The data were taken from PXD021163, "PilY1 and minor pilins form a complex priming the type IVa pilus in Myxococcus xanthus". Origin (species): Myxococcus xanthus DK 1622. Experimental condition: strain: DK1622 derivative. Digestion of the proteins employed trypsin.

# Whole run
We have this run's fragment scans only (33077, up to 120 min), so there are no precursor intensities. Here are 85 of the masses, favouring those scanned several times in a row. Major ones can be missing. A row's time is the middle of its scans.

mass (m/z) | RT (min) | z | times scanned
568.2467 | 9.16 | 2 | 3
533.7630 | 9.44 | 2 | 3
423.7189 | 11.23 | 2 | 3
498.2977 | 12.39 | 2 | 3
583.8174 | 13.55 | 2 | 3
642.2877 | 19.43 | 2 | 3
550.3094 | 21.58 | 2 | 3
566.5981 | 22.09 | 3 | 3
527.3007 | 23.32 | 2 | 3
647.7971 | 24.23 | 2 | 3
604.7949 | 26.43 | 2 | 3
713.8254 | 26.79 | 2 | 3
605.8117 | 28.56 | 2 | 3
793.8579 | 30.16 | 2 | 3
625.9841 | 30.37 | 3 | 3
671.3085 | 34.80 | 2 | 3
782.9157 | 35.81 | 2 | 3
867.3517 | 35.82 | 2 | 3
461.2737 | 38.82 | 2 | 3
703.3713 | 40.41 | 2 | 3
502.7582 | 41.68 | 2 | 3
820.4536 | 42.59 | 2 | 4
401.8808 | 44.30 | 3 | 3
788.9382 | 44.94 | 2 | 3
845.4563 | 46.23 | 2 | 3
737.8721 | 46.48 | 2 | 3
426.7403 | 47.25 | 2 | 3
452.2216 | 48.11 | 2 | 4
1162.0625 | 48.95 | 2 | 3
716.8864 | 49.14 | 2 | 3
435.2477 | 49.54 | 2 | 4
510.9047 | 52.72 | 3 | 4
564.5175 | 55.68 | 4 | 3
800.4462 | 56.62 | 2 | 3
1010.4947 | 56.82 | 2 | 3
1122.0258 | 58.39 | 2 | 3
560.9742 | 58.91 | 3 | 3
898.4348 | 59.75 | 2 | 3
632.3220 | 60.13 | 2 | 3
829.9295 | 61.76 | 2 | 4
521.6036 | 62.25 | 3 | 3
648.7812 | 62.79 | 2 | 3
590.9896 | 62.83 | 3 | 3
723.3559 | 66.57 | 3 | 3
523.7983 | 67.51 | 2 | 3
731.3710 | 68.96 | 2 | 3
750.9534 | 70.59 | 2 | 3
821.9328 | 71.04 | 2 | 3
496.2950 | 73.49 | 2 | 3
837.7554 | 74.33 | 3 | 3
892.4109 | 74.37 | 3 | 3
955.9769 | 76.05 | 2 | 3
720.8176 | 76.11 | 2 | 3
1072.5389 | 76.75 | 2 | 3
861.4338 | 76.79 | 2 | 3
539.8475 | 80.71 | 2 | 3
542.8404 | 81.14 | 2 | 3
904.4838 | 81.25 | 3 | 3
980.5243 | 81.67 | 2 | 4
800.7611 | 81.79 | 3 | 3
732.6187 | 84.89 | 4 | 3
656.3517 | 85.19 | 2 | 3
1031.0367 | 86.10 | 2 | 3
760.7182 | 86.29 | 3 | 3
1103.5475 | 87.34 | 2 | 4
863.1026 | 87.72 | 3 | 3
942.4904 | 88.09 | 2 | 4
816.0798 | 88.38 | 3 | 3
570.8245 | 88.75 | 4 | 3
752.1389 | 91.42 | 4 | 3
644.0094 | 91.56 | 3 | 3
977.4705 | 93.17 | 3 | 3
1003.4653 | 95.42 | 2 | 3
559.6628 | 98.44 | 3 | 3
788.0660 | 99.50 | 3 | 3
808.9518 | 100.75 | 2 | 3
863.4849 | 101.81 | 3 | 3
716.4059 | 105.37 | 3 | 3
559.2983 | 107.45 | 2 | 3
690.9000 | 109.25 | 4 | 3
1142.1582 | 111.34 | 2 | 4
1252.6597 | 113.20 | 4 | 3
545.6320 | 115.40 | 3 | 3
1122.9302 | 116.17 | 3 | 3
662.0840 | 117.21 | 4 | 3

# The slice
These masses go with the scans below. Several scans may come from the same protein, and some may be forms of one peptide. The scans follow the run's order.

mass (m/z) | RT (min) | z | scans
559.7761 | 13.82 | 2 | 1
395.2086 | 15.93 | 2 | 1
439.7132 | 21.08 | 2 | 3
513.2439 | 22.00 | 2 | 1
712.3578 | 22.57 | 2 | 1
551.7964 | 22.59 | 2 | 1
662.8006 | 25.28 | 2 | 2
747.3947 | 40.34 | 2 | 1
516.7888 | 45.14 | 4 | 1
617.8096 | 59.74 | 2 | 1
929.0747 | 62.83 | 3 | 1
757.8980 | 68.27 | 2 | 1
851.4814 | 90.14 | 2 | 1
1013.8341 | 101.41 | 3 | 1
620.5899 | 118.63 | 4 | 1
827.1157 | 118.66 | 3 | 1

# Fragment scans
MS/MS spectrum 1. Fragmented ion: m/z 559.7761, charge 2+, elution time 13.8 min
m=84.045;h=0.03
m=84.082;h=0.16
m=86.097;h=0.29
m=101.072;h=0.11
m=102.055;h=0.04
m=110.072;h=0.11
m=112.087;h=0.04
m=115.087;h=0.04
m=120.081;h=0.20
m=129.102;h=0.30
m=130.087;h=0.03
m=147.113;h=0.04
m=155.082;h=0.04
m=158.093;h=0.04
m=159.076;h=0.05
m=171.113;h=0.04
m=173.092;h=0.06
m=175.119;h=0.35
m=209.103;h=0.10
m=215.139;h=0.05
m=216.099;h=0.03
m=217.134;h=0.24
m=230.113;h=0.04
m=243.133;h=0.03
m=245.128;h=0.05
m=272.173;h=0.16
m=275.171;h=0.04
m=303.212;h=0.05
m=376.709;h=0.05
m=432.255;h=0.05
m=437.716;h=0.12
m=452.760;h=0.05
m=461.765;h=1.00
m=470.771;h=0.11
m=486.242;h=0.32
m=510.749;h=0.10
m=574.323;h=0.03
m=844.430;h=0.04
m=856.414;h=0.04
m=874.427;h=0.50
Sequence: FPPTEDEKR
P(correct): 99%
Source protein: Peptidase homolog, M20 family (MXAN_0255, Q1DFN7)
Fragment annotation: 175.12: y1, 303.21: y2, 432.26: y3, 874.43: y7, 437.72: y7^2+, 486.24: y8^2+, 245.13: b2, 158.09: y1-17, 856.41: y7-18, 217.13: a2, 84.05: imm. E-18, 84.08: imm. K-17, 102.06: imm. E, 112.09: imm. R-17, 120.08: imm. F

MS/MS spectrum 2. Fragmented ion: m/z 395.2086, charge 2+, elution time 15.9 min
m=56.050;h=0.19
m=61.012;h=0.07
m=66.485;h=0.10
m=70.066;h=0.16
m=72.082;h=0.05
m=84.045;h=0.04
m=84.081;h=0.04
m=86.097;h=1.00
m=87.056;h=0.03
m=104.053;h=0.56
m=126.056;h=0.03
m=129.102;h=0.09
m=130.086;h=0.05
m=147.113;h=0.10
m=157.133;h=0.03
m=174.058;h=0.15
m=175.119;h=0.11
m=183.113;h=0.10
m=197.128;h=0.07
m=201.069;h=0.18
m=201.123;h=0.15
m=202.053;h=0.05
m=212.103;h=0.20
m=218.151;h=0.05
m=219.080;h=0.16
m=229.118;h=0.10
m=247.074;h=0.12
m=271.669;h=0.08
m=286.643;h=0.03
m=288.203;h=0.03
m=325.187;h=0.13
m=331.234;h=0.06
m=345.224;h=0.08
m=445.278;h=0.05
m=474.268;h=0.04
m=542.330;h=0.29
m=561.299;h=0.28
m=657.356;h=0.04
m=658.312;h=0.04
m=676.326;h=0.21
Sequence: LDSEGLR
P(correct): 95%
Lower-ranked matches: LDSGELR, probability 5%
Source protein: Peptidase homolog, M20 family (MXAN_0255, Q1DFN7)
Fragment annotation (first sequence): 175.12: y1, 288.20: y2, 345.22: y3, 474.27: y4, 561.30: y5, 676.33: y6, 229.12: b2, 658.31: y6-18, 201.12: a2, 84.05: imm. E-18, 86.10: imm. L/I

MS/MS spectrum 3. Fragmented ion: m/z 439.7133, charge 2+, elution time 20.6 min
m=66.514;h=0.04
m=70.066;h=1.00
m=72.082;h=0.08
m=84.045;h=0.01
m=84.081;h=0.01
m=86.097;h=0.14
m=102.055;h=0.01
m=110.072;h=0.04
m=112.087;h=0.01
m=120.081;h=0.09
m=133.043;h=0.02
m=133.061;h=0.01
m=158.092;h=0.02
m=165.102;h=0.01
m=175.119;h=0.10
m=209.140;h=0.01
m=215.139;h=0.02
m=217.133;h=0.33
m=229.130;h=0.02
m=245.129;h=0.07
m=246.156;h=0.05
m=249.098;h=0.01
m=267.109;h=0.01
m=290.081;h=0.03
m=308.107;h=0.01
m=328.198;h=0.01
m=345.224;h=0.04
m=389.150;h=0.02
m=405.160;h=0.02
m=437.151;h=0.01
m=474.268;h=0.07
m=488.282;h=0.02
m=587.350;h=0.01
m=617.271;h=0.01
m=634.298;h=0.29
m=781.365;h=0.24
Sequence: PFC[+57.0215]EVAR
P(correct): 90%
Source protein: Aldehyde dehydrogenase family protein (MXAN_5040, Q1D2C8)
Fragment annotation: 175.12: y1, 246.16: y2, 345.22: y3, 474.27: y4, 634.30: y5, 781.37: y6, 245.13: b2, 405.16: b3, 158.09: y1-17, 229.13: y2-17, 328.20: y3-17, 617.27: y5-17, 217.13: a2, 290.08: C[+57.0215]E internal, 308.11: FC[+57.0215] internal, 389.15: C[+57.0215]EV internal, 437.15: FC[+57.0215]E internal, 70.07: imm. P, 72.08: imm. V, 84.05: imm. E-18, 102.06: imm. E, 112.09: imm. R-17, 120.08: imm. F, 133.04: imm. C(cam)

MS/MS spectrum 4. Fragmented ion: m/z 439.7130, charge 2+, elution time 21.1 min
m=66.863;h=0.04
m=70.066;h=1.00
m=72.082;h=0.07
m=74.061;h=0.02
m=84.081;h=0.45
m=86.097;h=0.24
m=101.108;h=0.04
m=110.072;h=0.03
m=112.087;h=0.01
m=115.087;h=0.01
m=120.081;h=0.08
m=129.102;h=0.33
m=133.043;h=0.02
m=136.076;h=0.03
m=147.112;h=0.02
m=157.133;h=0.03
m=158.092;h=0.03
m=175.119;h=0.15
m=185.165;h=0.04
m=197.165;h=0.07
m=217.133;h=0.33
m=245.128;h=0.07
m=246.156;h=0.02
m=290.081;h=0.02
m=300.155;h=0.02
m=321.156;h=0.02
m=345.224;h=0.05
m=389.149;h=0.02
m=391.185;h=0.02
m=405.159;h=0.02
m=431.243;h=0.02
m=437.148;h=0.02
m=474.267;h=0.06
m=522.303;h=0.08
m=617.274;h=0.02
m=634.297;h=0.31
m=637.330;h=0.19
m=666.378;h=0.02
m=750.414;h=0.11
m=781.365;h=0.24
The same precursor as scan 3. Shared peaks include scan 3's b2, b3, y1, y2, y3, y4, y5 and y6.
Sequence: PFC[+57.0215]EVAR
P(correct): 90%
Source protein: Aldehyde dehydrogenase family protein (MXAN_5040, Q1D2C8)
Fragment annotation: 175.12: y1, 246.16: y2, 345.22: y3, 474.27: y4, 634.30: y5, 781.37: y6, 391.19: y6^2+, 245.13: b2, 405.16: b3, 158.09: y1-17, 617.27: y5-17, 217.13: a2, 290.08: C[+57.0215]E internal, 300.16: EVA internal, 389.15: C[+57.0215]EV internal, 437.15: FC[+57.0215]E internal, 70.07: imm. P, 72.08: imm. V, 112.09: imm. R-17, 120.08: imm. F, 133.04: imm. C(cam)

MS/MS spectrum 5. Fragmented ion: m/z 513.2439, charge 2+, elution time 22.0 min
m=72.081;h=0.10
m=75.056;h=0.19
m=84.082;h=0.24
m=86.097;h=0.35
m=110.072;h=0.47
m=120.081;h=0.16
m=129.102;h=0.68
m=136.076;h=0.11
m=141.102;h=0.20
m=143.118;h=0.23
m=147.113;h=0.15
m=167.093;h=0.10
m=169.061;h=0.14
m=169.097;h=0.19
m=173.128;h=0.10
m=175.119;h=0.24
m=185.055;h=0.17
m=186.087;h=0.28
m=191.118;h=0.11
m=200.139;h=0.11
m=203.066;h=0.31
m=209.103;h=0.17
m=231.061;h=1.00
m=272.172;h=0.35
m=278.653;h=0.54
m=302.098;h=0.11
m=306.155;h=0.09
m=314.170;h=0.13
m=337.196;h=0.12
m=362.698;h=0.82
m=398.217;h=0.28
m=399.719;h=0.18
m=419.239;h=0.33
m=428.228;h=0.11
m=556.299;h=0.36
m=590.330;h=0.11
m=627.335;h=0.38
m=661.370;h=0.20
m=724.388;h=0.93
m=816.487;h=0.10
Sequence: DDAPAHFPR
P(correct): 99%
Source protein: Peptidase homolog, M20 family (MXAN_0255, Q1DFN7)
Fragment annotation: 175.12: y1, 272.17: y2, 419.24: y3, 556.30: y4, 278.65: y4^2+, 627.34: y5, 314.17: y5^2+, 724.39: y6, 362.70: y6^2+, 398.22: y7^2+, 231.06: b2, 302.10: b3, 203.07: a2, 141.10: AP-28 internal, 169.10: AP internal, 209.10: AH internal, 306.16: PAH internal, 110.07: imm. H, 120.08: imm. F

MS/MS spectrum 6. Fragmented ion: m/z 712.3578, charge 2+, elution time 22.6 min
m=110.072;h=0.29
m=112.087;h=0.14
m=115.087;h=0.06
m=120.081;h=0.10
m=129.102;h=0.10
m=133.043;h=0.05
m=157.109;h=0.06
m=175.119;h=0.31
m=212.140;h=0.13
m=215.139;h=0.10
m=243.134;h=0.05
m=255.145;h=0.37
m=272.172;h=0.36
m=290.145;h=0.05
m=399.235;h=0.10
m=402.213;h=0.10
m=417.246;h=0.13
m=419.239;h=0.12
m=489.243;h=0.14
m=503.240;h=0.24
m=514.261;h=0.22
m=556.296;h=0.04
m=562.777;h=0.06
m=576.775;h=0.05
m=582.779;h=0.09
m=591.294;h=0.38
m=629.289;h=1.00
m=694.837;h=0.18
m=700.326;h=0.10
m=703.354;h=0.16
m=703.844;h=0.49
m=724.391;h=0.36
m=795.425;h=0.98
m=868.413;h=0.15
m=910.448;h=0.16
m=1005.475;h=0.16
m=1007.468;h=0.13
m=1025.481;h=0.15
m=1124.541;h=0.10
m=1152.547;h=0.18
Relative to scan 5, this peptide measures about 398.23 Da heavier. The peaks in common include scan 5's y1, y2, y3, y4 and y6. Moved by the same mass: scan 5's b2 to 629.29 (b5 here), b3 to 700.33 (b6 here).
Sequence: LERDDAPAHFPR
P(correct): 99%
Source protein: Peptidase homolog, M20 family (MXAN_0255, Q1DFN7)
Fragment annotation: 175.12: y1, 272.17: y2, 419.24: y3, 556.30: y4, 724.39: y6, 795.43: y7, 910.45: y8, 1025.48: y9, 591.29: y10^2+, 243.13: b2, 399.24: b3, 514.26: b4, 629.29: b5, 700.33: b6, 868.41: b8, 1005.48: b9, 503.24: b9^2+, 1152.55: b10, 576.78: b10^2+, 157.11: y1-18, 255.15: y2-17, 402.21: y3-17, 1007.47: y9-18, 582.78: y10-17^2+, 215.14: a2, 1124.54: a10, 703.35: prec-18^2+, 703.84: prec-17^2+, 110.07: imm. H, 112.09: imm. R-17, 120.08: imm. F

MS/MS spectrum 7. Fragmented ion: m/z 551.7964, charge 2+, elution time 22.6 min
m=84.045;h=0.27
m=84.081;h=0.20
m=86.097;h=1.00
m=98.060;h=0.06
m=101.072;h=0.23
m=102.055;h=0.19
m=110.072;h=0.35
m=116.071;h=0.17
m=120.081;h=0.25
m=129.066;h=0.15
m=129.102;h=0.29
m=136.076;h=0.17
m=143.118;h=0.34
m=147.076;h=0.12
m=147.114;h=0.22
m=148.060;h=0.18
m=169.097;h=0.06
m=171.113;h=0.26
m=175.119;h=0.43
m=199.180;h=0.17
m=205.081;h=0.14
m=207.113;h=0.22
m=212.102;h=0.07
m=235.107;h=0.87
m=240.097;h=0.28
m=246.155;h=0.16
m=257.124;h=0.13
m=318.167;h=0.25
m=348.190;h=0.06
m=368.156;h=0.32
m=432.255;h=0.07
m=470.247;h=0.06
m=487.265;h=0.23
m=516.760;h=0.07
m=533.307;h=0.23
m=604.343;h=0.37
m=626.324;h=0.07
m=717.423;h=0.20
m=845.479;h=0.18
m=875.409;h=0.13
Sequence: EQQLATSGIR
P(correct): 99%
Source protein: Cation efflux system protein czcB (MXAN_3672, Q1D664)
Fragment annotation: 175.12: y1, 432.26: y4, 533.31: y5, 604.34: y6, 717.42: y7, 845.48: y8, 240.10: b2-18, 368.16: b3-18, 102.06: a1, 84.05: imm. E-18, 86.10: imm. L/I, 101.07: imm. Q

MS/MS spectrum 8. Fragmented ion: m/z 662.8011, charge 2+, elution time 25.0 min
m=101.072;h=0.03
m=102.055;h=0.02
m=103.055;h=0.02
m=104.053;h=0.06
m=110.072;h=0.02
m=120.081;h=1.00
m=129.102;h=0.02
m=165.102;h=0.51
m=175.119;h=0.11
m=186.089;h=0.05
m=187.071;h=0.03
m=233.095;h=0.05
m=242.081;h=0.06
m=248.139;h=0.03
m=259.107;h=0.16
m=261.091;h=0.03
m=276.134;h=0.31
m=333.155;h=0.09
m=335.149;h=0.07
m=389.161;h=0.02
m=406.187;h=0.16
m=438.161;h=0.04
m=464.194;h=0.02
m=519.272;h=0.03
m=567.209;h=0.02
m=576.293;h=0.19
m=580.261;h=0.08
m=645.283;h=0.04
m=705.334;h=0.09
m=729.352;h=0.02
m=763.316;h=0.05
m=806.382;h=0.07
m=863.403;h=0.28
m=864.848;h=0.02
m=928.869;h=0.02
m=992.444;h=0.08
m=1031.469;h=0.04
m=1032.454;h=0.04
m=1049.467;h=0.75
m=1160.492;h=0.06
Sequence: FQGEGTEGIAC[+57.0215]R
P(correct): 99%
Source protein: Peptidase homolog, M20 family (MXAN_0255, Q1DFN7)
Fragment annotation: 175.12: y1, 335.15: y2, 406.19: y3, 519.27: y4, 576.29: y5, 705.33: y6, 806.38: y7, 863.40: y8, 992.44: y9, 1049.47: y10, 276.13: b2, 333.16: b3, 389.16: y3-17, 1160.49: y11-17, 580.26: y11-18^2+, 259.11: b2-17, 248.14: a2, 186.09: QG internal, 187.07: GE internal, 101.07: imm. Q, 102.06: imm. E, 120.08: imm. F

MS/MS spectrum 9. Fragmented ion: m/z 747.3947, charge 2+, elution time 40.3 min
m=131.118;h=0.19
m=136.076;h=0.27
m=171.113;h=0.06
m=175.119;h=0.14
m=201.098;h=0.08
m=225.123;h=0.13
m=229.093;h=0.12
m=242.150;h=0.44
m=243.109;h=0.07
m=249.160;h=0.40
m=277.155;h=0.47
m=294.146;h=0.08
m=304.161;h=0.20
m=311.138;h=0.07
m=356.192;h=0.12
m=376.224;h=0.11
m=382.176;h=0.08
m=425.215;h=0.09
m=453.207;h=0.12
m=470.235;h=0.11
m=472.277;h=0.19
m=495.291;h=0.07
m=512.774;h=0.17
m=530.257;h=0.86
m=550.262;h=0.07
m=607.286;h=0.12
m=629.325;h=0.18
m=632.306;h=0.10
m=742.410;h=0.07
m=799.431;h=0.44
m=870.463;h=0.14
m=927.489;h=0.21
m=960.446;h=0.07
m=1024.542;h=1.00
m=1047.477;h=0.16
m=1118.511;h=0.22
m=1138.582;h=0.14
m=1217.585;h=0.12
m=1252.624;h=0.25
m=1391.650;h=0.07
Sequence: LQNNPGAGLVPEER
P(correct): 90%
Source protein: Peptidase homolog, M20 family (MXAN_0255, Q1DFN7)
Fragment annotation: 175.12: y1, 304.16: y2, 530.26: y4, 629.33: y5, 742.41: y6, 799.43: y7, 870.46: y8, 927.49: y9, 1024.54: y10, 512.77: y10^2+, 1138.58: y11, 1252.62: y12, 242.15: b2, 356.19: b3, 470.24: b4, 225.12: b2-17, 453.21: b4-17, 550.26: b5-17, 607.29: b6-17, 171.11: GL internal, 201.10: NN-28 internal, 229.09: NN internal, 243.11: QN internal, 495.29: PGAGLV internal

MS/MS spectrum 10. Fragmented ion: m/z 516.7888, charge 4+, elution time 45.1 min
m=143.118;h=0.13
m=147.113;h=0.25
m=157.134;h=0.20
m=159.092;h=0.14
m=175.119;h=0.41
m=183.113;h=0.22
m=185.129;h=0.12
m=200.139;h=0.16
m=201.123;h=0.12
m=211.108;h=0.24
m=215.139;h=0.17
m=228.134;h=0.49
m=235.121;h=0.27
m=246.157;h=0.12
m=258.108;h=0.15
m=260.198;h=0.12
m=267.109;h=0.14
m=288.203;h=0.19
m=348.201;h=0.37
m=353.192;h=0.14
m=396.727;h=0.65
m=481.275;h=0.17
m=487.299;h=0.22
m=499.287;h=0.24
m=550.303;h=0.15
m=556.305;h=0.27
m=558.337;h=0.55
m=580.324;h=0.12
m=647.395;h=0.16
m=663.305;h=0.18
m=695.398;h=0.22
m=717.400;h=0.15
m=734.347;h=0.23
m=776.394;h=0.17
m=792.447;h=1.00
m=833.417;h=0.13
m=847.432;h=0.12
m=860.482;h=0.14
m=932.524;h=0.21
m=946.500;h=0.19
Sequence: VQVAPEHEAVLVPHAAIQR
P(correct): 90%
Source protein: Cation efflux system protein czcB (MXAN_3672, Q1D664)
Fragment annotation: 175.12: y1, 487.30: y4, 558.34: y5, 695.40: y6, 348.20: y6^2+, 792.45: y7, 396.73: y7^2+, 556.31: y15^3+, 228.13: b2, 550.30: b16^3+, 211.11: b2-17, 200.14: a2, 157.13: AI-28 internal, 185.13: AI internal, 235.12: PH internal, 267.11: EH internal, 663.31: PEHEAV internal

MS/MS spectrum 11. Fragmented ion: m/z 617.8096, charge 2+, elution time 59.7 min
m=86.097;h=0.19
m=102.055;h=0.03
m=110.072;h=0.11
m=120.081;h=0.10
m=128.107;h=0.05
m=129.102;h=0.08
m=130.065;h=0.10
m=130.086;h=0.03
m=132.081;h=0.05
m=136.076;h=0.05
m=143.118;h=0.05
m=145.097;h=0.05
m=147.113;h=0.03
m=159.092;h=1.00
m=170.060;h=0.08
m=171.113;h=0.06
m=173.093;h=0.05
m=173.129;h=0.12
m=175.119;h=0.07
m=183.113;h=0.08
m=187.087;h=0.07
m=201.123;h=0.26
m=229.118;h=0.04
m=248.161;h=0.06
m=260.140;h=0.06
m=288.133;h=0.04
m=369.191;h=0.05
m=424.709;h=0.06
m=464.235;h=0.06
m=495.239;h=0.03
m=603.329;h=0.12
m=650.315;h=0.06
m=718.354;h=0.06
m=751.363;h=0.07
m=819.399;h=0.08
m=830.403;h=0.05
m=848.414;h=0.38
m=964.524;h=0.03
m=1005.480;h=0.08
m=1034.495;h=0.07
Sequence: VTWPTWSETK
P(correct): 99%
Source protein: Protein translocase subunit SecE (secE, Q1D7U9)
Fragment annotation: 147.11: y1, 248.16: y2, 464.24: y4, 650.32: y5, 751.36: y6, 848.41: y7, 424.71: y7^2+, 1034.50: y8, 201.12: b2, 129.10: y1-18, 130.09: y1-17, 830.40: y7-18, 183.11: b2-18, 369.19: b3-18, 173.13: a2, 260.14: TW-28 internal, 288.13: TW internal, 102.06: imm. E, 159.09: imm. W

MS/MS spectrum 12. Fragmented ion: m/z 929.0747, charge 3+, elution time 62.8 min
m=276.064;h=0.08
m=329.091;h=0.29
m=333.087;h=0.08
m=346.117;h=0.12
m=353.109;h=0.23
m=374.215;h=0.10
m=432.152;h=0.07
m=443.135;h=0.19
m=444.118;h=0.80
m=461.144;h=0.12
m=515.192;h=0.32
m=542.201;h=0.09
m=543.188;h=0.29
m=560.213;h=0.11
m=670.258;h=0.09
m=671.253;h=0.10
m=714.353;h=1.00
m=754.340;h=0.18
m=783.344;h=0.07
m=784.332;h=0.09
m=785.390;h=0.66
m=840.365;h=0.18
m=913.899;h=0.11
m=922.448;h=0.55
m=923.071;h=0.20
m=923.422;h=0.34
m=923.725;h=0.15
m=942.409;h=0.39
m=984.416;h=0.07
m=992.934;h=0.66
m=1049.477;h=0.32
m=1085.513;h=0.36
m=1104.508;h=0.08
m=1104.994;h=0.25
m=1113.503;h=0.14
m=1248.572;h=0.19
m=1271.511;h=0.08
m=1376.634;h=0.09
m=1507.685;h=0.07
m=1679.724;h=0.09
Sequence: QGC[+57.0215]DVQITGFGDMQYYHAPNEQAR
P(correct): 99%
Source protein: Peptidase homolog, M20 family (MXAN_0255, Q1DFN7)
Fragment annotation: 374.22: y3, 714.35: y6, 785.39: y7, 922.45: y8, 1085.51: y9, 1248.57: y10, 1376.63: y11, 1507.69: y12, 754.34: y12^2+, 1679.72: y14, 840.37: y14^2+, 913.90: y15^2+, 942.41: y16^2+, 992.93: y17^2+, 1049.48: y18^2+, 1113.50: y19^2+, 346.12: b3, 461.14: b4, 560.21: b5, 984.42: y17-17^2+, 1104.51: y19-18^2+, 1104.99: y19-17^2+, 329.09: b3-17, 443.14: b4-18, 444.12: b4-17, 542.20: b5-18, 543.19: b5-17, 670.26: b6-18, 783.34: b7-18, 784.33: b7-17, 923.07: prec-18^3+, 276.06: C[+57.0215]D internal, 333.09: GC[+57.0215]D internal, 432.15: GC[+57.0215]DV internal

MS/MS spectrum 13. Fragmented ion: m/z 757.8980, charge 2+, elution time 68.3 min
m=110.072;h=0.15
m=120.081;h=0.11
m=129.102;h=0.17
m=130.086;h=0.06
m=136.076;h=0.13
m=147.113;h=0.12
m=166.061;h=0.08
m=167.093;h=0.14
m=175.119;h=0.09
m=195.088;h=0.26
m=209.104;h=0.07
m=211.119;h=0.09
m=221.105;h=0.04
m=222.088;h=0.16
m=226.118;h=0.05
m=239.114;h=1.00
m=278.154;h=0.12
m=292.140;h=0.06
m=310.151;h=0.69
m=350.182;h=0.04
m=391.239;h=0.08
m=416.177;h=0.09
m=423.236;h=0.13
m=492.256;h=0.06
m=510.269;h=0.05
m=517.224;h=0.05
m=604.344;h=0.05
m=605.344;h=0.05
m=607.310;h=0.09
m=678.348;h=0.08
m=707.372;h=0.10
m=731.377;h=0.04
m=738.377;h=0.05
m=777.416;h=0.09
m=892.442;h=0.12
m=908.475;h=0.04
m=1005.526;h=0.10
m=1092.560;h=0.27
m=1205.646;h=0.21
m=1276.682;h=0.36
Sequence: THALSIDVASELMK
P(correct): 99%
Source protein: Protein translocase subunit SecE (secE, Q1D7U9)
Fragment annotation: 147.11: y1, 278.15: y2, 391.24: y3, 607.31: y5, 678.35: y6, 777.42: y7, 892.44: y8, 1005.53: y9, 1092.56: y10, 1205.65: y11, 1276.68: y12, 707.37: y13^2+, 239.11: b2, 310.15: b3, 423.24: b4, 510.27: b5, 738.38: b7, 908.48: b9, 129.10: y1-18, 130.09: y1-17, 221.11: b2-18, 292.14: b3-18, 492.26: b5-18, 605.34: b6-18, 211.12: a2, 209.10: HA internal, 110.07: imm. H

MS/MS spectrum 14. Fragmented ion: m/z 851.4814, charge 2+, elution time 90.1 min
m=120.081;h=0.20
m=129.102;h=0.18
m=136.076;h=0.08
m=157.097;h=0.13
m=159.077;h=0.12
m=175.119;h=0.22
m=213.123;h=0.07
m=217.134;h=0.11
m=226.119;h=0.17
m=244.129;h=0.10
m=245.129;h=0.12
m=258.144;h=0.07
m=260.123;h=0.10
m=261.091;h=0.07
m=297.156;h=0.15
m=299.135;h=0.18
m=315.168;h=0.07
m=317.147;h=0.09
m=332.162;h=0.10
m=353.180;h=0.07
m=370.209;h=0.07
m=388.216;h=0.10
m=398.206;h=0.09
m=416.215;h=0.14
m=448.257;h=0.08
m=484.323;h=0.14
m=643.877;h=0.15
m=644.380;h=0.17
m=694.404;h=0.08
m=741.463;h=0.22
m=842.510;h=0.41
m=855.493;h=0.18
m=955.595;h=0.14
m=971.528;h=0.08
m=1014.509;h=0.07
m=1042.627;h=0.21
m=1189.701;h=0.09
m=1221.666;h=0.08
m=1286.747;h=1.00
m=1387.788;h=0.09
Sequence: GVSATPFSLTGSLPLVR
P(correct): 99%
Source protein: Peptidase homolog, M20 family (MXAN_0255, Q1DFN7)
Fragment annotation: 175.12: y1, 484.32: y4, 741.46: y7, 842.51: y8, 955.60: y9, 1042.63: y10, 1189.70: y11, 1286.75: y12, 643.88: y12^2+, 1387.79: y13, 694.40: y13^2+, 157.10: b2, 244.13: b3, 315.17: b4, 416.22: b5, 226.12: b3-18, 297.16: b4-18, 398.21: b5-18, 129.10: a2, 159.08: SA internal, 217.13: PF-28 internal, 245.13: PF internal, 258.14: VSA internal, 260.12: SAT internal, 332.16: PFS internal, 120.08: imm. F, 644.38: y12^2+ M+1

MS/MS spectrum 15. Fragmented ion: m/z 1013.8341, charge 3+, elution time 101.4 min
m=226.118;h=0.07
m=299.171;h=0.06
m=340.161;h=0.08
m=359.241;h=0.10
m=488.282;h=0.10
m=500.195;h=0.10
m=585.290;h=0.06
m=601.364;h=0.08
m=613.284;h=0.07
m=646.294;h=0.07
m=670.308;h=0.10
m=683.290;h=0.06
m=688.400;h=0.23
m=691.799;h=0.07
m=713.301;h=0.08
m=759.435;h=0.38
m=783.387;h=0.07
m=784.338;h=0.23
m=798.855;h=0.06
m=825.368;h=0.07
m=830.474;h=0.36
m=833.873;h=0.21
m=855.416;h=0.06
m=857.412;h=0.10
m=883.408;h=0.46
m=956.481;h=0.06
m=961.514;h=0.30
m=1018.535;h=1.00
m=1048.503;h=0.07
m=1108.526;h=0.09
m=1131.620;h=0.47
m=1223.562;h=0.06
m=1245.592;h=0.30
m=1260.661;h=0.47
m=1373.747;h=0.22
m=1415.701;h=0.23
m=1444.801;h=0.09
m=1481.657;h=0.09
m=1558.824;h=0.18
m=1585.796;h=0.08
Sequence: VTGVGGHSGMPQNC[+57.0215]VNALELGMAASLELAR
P(correct): 99%
Source protein: Peptidase homolog, M20 family (MXAN_0255, Q1DFN7)
Fragment annotation: 359.24: y3, 488.28: y4, 601.36: y5, 688.40: y6, 759.44: y7, 830.47: y8, 961.51: y9, 1018.54: y10, 1131.62: y11, 1260.66: y12, 1373.75: y13, 1558.82: y15, 883.41: b10, 1108.53: b12, 691.80: b14^2+, 1481.66: b15, 833.87: b17^2+, 683.29: b14-17^2+, 825.37: b17-17^2+, 855.42: a10, 226.12: PQ internal, 299.17: NAL internal, 340.16: PQN internal, 500.20: PQNC[+57.0215] internal, 713.30: PQNC[+57.0215]VN internal

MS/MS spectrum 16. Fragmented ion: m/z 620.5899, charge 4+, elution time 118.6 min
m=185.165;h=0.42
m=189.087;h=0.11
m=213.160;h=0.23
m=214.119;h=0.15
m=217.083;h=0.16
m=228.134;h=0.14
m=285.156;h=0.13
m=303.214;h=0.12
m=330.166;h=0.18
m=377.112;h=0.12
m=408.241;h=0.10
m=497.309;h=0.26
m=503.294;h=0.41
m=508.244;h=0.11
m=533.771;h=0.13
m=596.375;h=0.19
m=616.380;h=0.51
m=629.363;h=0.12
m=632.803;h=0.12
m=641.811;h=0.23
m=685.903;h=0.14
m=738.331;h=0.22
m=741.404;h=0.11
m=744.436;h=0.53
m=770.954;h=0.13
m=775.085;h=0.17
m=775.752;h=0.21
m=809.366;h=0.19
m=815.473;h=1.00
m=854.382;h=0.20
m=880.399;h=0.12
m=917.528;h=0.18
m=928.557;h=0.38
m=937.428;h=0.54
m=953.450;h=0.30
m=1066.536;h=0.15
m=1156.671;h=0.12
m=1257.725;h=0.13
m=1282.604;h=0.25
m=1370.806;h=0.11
Sequence: GVTDC[+57.0215]LGHVAVLTDLLAQLAERK
P(correct): 99%
Source protein: Peptidase homolog, M20 family (MXAN_0255, Q1DFN7)
Fragment annotation: 303.21: y2, 503.29: y4, 616.38: y5, 744.44: y6, 815.47: y7, 408.24: y7^2+, 928.56: y8, 1156.67: y10, 1257.73: y11, 629.36: y11^2+, 1370.81: y12, 685.90: y12^2+, 770.95: y14^2+, 917.53: y17^2+, 741.40: y20^3+, 775.09: y21^3+, 185.17: VL-28 internal, 189.09: TD-28 internal, 213.16: VL internal, 217.08: TD internal, 330.17: LTD internal, 377.11: TDC[+57.0215] internal

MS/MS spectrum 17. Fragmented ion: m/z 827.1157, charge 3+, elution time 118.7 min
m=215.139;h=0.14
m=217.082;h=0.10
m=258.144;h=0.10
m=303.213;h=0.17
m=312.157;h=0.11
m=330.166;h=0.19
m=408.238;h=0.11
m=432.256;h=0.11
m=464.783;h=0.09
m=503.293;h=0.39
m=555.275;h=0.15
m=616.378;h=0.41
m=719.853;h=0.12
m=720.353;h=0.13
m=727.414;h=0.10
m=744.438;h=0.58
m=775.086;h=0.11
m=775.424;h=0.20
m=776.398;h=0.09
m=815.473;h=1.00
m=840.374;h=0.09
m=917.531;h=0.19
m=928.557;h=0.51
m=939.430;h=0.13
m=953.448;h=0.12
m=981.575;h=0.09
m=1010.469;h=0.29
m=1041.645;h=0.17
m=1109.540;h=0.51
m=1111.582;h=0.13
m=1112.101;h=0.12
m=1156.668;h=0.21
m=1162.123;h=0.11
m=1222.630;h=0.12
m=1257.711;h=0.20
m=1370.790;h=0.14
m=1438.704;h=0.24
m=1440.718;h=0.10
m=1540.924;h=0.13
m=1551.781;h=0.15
The same neutral mass as scan 16, in a different charge state and at about the same time. Shared peaks include that scan's y7, y7^2+, y8, y10, y11, y12, y17^2+ and y21^3+.
Sequence: GVTDC[+57.0215]LGHVAVLTDLLAQLAERK
P(correct): 99%
Source protein: Peptidase homolog, M20 family (MXAN_0255, Q1DFN7)
Fragment annotation: 303.21: y2, 432.26: y3, 503.29: y4, 616.38: y5, 744.44: y6, 815.47: y7, 408.24: y7^2+, 928.56: y8, 464.78: y8^2+, 1041.65: y9, 1156.67: y10, 1257.71: y11, 1370.79: y12, 1540.92: y14, 917.53: y17^2+, 1162.12: y21^2+, 775.09: y21^3+, 258.14: b3, 840.37: b8, 939.43: b9, 1010.47: b10, 1109.54: b11, 555.28: b11^2+, 1222.63: b12, 1438.70: b14, 719.85: b14^2+, 1551.78: b15, 776.40: b15^2+, 727.41: y6-17, 215.14: LT internal, 217.08: TD internal, 312.16: LTD-18 internal, 330.17: LTD internal, 720.35: b14^2+ M+1, 775.42: y21^3+ M+1

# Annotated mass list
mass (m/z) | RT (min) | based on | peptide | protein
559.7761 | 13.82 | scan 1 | FPPTEDEKR | Peptidase homolog, M20 family (Q1DFN7)
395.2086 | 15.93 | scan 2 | LDSEGLR | Peptidase homolog, M20 family (Q1DFN7)
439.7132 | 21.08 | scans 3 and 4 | PFC[+57.0215]EVAR | Aldehyde dehydrogenase family protein (Q1D2C8)
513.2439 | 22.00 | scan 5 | DDAPAHFPR | Peptidase homolog, M20 family (Q1DFN7)
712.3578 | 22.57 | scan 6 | LERDDAPAHFPR | Peptidase homolog, M20 family (Q1DFN7)
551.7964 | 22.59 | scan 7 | EQQLATSGIR | Cation efflux system protein czcB (Q1D664)
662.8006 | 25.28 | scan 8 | FQGEGTEGIAC[+57.0215]R | Peptidase homolog, M20 family (Q1DFN7)
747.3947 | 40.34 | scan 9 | LQNNPGAGLVPEER | Peptidase homolog, M20 family (Q1DFN7)
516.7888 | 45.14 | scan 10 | VQVAPEHEAVLVPHAAIQR | Cation efflux system protein czcB (Q1D664)
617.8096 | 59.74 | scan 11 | VTWPTWSETK | secE
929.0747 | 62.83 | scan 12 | QGC[+57.0215]DVQITGFGDMQYYHAPNEQAR | Peptidase homolog, M20 family (Q1DFN7)
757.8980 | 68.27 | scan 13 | THALSIDVASELMK | secE
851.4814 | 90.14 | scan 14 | GVSATPFSLTGSLPLVR | Peptidase homolog, M20 family (Q1DFN7)
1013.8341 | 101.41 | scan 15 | VTGVGGHSGMPQNC[+57.0215]VNALELGMAASLELAR | Peptidase homolog, M20 family (Q1DFN7)
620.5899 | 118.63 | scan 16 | GVTDC[+57.0215]LGHVAVLTDLLAQLAERK | Peptidase homolog, M20 family (Q1DFN7)
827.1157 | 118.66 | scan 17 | GVTDC[+57.0215]LGHVAVLTDLLAQLAERK | Peptidase homolog, M20 family (Q1DFN7)

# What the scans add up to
- Scans 1, 2, 5, 6, 8, 9, 12, 14, 15, 16 and 17: 10 peptides of Peptidase homolog, M20 family (MXAN_0255, Q1DFN7). These scans cover residues 25-38, 123-145, 211-240, 246-254, 314-325, 340-358, 369-385 and 390-413 of its 431 residues.
- Scans 7 and 10: 2 peptides of Cation efflux system protein czcB (MXAN_3672, Q1D664). These scans cover residues 273-282 and 431-449 of its 520 residues.
- Scans 11 and 13: 2 peptides of Protein translocase subunit SecE (secE, Q1D7U9). These scans cover residues 85-108 of its 147 residues.